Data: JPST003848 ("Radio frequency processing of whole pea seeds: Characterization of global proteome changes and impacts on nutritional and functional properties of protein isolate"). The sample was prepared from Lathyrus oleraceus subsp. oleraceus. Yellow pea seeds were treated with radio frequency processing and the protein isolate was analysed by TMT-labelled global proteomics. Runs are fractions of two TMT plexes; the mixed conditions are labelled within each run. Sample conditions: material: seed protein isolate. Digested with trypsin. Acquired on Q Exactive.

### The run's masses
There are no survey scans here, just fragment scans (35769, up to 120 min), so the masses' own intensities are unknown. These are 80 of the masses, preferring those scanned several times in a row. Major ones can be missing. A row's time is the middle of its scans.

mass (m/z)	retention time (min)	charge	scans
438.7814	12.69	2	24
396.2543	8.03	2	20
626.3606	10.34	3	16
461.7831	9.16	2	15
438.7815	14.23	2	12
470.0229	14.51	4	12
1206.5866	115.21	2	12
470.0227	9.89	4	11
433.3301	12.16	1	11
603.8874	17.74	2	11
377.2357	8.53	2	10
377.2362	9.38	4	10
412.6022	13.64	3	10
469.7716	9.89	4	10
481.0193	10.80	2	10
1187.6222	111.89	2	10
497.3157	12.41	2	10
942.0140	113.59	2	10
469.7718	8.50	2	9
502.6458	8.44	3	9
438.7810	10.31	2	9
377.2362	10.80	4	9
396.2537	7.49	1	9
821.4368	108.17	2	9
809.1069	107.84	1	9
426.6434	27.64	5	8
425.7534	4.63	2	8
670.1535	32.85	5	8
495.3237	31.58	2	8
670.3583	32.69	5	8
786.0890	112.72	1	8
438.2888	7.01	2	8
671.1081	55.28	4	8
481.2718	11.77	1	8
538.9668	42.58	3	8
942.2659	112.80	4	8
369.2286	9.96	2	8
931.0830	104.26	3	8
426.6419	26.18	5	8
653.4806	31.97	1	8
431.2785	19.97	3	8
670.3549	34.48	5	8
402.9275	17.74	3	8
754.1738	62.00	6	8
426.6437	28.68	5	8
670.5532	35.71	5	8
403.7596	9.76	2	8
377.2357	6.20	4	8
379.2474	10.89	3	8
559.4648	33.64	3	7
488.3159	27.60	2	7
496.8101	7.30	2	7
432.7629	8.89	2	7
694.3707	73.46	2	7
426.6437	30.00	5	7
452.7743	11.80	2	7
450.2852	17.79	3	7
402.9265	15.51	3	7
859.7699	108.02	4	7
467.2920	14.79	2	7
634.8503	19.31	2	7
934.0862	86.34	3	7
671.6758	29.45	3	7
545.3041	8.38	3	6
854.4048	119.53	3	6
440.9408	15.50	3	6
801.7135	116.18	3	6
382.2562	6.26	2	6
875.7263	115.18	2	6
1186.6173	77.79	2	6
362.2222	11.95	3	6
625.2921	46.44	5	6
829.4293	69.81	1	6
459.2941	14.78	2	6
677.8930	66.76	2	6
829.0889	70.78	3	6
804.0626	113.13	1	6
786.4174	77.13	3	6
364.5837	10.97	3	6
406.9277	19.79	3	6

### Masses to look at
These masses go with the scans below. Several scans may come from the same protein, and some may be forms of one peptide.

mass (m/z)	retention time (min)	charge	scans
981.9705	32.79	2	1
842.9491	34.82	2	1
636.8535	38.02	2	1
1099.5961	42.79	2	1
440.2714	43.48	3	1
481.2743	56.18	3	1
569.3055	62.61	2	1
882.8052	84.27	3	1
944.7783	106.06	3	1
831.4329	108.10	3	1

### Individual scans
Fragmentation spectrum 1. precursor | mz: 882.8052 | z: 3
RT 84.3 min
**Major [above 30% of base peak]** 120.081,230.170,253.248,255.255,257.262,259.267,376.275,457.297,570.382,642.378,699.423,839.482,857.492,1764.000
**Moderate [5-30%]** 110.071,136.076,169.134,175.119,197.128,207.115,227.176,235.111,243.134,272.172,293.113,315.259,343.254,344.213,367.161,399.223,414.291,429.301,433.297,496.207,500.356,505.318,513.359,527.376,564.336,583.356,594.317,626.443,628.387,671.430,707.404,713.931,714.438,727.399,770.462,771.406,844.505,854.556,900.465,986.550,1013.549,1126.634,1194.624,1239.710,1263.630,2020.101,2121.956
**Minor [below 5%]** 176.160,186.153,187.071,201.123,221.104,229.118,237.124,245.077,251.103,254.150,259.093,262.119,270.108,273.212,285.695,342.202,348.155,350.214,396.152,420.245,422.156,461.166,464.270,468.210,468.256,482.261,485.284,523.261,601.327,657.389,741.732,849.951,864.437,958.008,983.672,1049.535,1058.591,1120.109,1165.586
Annotation: y1+ 376.28, y2+ 433.30, y3+ 564.34, y4+ 727.40, b2+ 414.29, b3+ 513.36, b4+ 628.39, b5+ 699.42, b10+ 1194.62, a1+ 273.21, a5+ 671.43, imm(Y) 136.08, tag ion 230.17
Best match: [TMT6plex]-AIVDAPPGDEPVGLDMLYMGK[TMT6plex] (confidence 90%)
Source protein: Beta-galactosidase (KIW84_051904, A0A9D4WQC7)

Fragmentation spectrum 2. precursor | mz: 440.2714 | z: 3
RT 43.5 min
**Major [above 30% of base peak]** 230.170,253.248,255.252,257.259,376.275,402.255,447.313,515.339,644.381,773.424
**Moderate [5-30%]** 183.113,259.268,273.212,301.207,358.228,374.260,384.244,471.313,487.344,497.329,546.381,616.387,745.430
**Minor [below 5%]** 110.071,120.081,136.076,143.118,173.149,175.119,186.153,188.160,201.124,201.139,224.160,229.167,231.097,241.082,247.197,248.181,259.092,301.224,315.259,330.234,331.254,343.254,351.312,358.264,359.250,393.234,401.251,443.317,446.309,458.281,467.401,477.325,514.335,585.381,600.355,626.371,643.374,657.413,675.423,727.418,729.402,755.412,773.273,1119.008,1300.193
Annotation: y1+ 376.28, y2+ 447.31, y2++ 224.16, y3+ 546.38, y4+ 675.42, b1+ 301.21, b2+ 402.26, b3+ 515.34, b4+ 644.38, b5+ 773.42, y1-H2O+ 358.26, y1-NH3+ 359.25, y4-H2O+ 657.41, b2-H2O+ 384.24, b3-H2O+ 497.33, b4-H2O+ 626.37, b5-H2O+ 755.41, a1+ 273.21, a2+ 374.26, a3+ 487.34, a4+ 616.39, a5+ 745.43, EE-CO internal 231.10, EE-H2O internal 241.08, EE internal 259.09, tag ion 230.17
Best match: [TMT6plex]-ATLEEVAK[TMT6plex] (confidence 99%)
Source protein: Transmembrane protein (KIW84_076844, A0A9D5A412)

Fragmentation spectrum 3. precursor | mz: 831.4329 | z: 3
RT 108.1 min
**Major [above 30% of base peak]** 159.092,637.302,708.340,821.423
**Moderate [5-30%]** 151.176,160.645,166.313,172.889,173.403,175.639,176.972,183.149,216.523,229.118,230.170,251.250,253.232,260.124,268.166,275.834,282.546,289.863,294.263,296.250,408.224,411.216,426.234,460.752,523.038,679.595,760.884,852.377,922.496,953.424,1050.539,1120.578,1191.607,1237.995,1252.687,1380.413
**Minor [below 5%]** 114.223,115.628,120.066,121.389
Annotation: y1+ 120.07, b3+ 637.30, b4+ 708.34, b5+ 821.42, b8+ 1120.58, b9+ 1191.61, y3-H2O+ 260.12, VE internal 229.12, PLG internal 268.17, PLGSA internal 426.23, imm(W) 159.09, tag ion 230.17
Best match: [TMT6plex]-YEDALVEAAWPLGSAIEAVSAT (confidence 90%)
Source protein: Apyrase 2 (KIW84_033028, A0A9D4XUV6)

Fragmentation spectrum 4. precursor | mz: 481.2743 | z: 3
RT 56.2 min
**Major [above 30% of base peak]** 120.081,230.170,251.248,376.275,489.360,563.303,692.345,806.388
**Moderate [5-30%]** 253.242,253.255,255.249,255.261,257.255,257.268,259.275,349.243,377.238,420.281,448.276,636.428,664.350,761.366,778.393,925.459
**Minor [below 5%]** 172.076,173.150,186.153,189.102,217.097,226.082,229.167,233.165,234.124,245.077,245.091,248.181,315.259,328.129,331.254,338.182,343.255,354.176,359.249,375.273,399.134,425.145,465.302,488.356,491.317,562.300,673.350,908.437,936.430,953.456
Annotation: y1+ 376.28, y2+ 489.36, y3+ 636.43, b1+ 377.24, b2+ 448.28, b3+ 563.30, b4+ 692.35, b5+ 806.39, b6+ 953.46, y1-NH3+ 359.25, b6-NH3+ 936.43, a1+ 349.24, a2+ 420.28, a4+ 664.35, a5+ 778.39, a6+ 925.46, DE internal 245.08, imm(F) 120.08, tag ion 230.17
Best match: [TMT6plex]-FADENFIK[TMT6plex] (confidence 99%)
Source protein: Peptidyl-prolyl cis-trans isomerase (KIW84_074055, A0A9D4VQB0)

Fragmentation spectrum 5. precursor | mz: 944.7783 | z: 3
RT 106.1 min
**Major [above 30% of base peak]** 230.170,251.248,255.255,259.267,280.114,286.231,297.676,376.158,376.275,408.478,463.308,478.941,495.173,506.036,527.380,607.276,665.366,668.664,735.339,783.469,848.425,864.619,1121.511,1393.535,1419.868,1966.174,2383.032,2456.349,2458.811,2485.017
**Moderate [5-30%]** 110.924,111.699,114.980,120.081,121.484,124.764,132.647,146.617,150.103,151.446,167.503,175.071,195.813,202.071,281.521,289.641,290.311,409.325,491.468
Annotation: y1+ 376.28, y2+ 463.31, y4+ 665.37, b3+ 607.28, b4+ 735.34, b5+ 848.43, b8+ 1121.51, tag ion 230.17
Best match: [+229.1629]-LC[+45.9877]DQISDAILDAC[+45.9877]LEQDSDSK[+229.1629] (confidence 90%)
Source protein: S-adenosylmethionine synthase (KIW84_040778, A0A9D4X7Z6)

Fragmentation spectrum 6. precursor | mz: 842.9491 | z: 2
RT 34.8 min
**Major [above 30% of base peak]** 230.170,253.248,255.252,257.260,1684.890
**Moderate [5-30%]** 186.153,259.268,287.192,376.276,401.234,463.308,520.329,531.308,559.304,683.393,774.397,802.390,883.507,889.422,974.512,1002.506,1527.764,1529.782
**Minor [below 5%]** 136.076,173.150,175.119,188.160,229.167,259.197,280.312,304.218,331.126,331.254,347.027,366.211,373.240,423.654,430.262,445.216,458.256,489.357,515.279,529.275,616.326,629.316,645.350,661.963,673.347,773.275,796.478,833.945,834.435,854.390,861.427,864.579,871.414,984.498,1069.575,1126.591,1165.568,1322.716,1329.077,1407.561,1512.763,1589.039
Annotation: y1+ 376.28, y2+ 463.31, y3+ 520.33, y4+ 683.39, y5+ 796.48, y6+ 883.51, y8+ 1069.58, y9+ 1126.59, b1+ 287.19, b2+ 401.23, b3+ 458.26, b4+ 559.30, b5+ 616.33, b6+ 673.35, b7+ 802.39, b8+ 889.42, b9+ 1002.51, b10+ 1165.57, b8-H2O+ 871.41, b9-H2O+ 984.50, a1+ 259.20, a2+ 373.24, a3+ 430.26, a4+ 531.31, a6+ 645.35, a7+ 774.40, a8+ 861.43, a9+ 974.51, prec-H2O++ 833.95, prec-NH3++ 834.44, prec+ 1684.89, GGES internal 331.13, imm(Y) 136.08, tag ion 230.17
Best match: [TMT6plex]-GNGTGGESIYGSK[TMT6plex] (confidence 99%)
Source protein: Peptidyl-prolyl cis-trans isomerase (KIW84_074055, A0A9D4VQB0)

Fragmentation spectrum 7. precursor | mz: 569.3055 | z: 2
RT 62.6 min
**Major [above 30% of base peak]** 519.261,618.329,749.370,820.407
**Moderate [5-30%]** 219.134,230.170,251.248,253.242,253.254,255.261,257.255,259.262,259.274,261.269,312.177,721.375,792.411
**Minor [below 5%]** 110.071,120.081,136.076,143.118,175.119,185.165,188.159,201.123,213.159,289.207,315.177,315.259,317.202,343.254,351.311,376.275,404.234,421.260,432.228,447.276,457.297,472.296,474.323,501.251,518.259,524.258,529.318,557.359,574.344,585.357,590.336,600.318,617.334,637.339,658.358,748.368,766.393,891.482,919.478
Annotation: y2+ 219.13, b1+ 317.20, b2+ 404.23, b3+ 519.26, b4+ 618.33, b5+ 749.37, b6+ 820.41, b7+ 919.48, y2-H2O+ 201.12, b3-H2O+ 501.25, b4-H2O+ 600.32, a1+ 289.21, a4+ 590.34, a5+ 721.38, a6+ 792.41, a7+ 891.48, VL-CO internal 185.17, VL internal 213.16, tag ion 230.17
Best match: [TMT6plex]-SSDVMAVLS (confidence 99%)
Source protein: 20 kDa chaperonin, chloroplastic (KIW84_013778, A0A9D5GY82)

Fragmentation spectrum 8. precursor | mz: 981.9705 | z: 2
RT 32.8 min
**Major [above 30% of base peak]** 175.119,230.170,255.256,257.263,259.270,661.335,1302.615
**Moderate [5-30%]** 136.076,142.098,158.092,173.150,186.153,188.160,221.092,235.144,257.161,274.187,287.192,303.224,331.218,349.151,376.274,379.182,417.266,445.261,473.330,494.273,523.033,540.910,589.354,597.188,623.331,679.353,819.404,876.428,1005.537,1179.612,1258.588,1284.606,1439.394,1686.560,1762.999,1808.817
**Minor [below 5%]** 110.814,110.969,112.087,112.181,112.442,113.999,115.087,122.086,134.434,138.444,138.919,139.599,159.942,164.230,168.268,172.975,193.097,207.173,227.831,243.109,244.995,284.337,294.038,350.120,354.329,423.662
Annotation: y1+ 175.12, y2+ 274.19, y4+ 494.27, y6+ 679.35, y13+ 1302.62, b1+ 331.22, b2+ 445.26, b4+ 661.34, b6+ 819.40, b7+ 876.43, y1-NH3+ 158.09, y2-NH3+ 257.16, a1+ 303.22, a2+ 417.27, GQG internal 243.11, QGY internal 349.15, imm(R-NH3) 112.09, imm(Y) 136.08, tag ion 230.17
Best match: [TMT6plex]-TNTDGTGYGSTGQGYVR (confidence 99%)
Source protein: Dehydrin DHN3 (DHN3, P28641)

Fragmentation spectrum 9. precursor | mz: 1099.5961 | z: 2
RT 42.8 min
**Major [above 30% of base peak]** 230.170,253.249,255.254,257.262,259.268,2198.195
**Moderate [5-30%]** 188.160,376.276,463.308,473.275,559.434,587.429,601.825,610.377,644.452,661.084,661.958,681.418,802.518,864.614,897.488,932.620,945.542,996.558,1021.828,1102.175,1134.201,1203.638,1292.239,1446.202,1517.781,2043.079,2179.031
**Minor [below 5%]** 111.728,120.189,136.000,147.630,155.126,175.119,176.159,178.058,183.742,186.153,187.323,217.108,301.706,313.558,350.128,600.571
Annotation: y1+ 376.28, y2+ 463.31, y3+ 610.38, y4+ 681.42, y6+ 897.49, y7+ 996.56, b1+ 587.43, b2+ 644.45, b5+ 945.54, b7++ 601.83, b10+ 1517.78, a1+ 559.43, prec+ 2198.20, tag ion 230.17
Best match: [TMT6plex]-K[TMT6plex]GGEDQEVSEAFSK[TMT6plex] (confidence 99%)
Source protein: Transmembrane protein (KIW84_076844, A0A9D5A412)

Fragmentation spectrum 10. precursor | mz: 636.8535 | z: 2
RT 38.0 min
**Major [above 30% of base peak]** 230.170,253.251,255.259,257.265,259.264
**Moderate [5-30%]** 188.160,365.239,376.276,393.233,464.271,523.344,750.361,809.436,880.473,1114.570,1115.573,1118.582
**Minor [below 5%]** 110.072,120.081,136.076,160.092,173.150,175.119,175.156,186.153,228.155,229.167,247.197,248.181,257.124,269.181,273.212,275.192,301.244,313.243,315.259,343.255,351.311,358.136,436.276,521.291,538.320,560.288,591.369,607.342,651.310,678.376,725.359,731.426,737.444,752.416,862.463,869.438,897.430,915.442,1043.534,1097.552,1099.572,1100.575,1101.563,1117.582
Annotation: y1+ 376.28, y2+ 523.34, y4+ 752.42, y5+ 809.44, y6+ 880.47, b1+ 393.23, b2+ 464.27, b3+ 521.29, b5+ 750.36, b6+ 897.43, y6-H2O+ 862.46, a1+ 365.24, a2+ 436.28, a6+ 869.44, imm(F) 120.08, imm(Y) 136.08, tag ion 230.17
Best match: [TMT6plex]-YAGNDFK[TMT6plex] (confidence 90%)
Source protein: 20 kDa chaperonin, chloroplastic (KIW84_013778, A0A9D5GY82)

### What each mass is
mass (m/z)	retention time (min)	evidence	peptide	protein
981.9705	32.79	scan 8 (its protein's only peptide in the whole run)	[TMT6plex]-TNTDGTGYGSTGQGYVR	DHN3 (rests on one peptide)
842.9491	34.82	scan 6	[TMT6plex]-GNGTGGESIYGSK[TMT6plex]	Peptidyl-prolyl cis-trans isomerase (A0A9D4VQB0)
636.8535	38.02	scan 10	[TMT6plex]-YAGNDFK[TMT6plex]	20 kDa chaperonin, chloroplastic (A0A9D5GY82)
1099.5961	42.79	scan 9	[TMT6plex]-K[TMT6plex]GGEDQEVSEAFSK[TMT6plex]	Transmembrane protein (A0A9D5A412)
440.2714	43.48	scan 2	[TMT6plex]-ATLEEVAK[TMT6plex]	Transmembrane protein (A0A9D5A412)
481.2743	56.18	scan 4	[TMT6plex]-FADENFIK[TMT6plex]	Peptidyl-prolyl cis-trans isomerase (A0A9D4VQB0)
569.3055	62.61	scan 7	[TMT6plex]-SSDVMAVLS	20 kDa chaperonin, chloroplastic (A0A9D5GY82)
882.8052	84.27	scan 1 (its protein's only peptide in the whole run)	[TMT6plex]-AIVDAPPGDEPVGLDMLYMGK[TMT6plex]	Beta-galactosidase (A0A9D4WQC7) (rests on one peptide)
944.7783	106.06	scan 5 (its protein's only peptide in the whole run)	[+229.1629]-LC[+45.9877]DQISDAILDAC[+45.9877]LEQDSDSK[+229.1629]	S-adenosylmethionine synthase (A0A9D4X7Z6) (rests on one peptide)
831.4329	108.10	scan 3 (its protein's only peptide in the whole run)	[TMT6plex]-YEDALVEAAWPLGSAIEAVSAT	Apyrase 2 (A0A9D4XUV6) (rests on one peptide)

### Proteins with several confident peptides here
- Scans 2 and 9: 2 peptides of Transmembrane protein (KIW84_076844, A0A9D5A412). These scans cover residues 97-110 and 117-124 of its 144 residues.
- Scans 4 and 6: 2 peptides of Peptidyl-prolyl cis-trans isomerase (KIW84_074055, A0A9D4VQB0). These scans cover residues 77-97 of its 172 residues.
- Scans 7 and 10: 2 peptides of 20 kDa chaperonin, chloroplastic (KIW84_013778, A0A9D5GY82). These scans cover residues 228-234 and 246-254 of its 254 residues.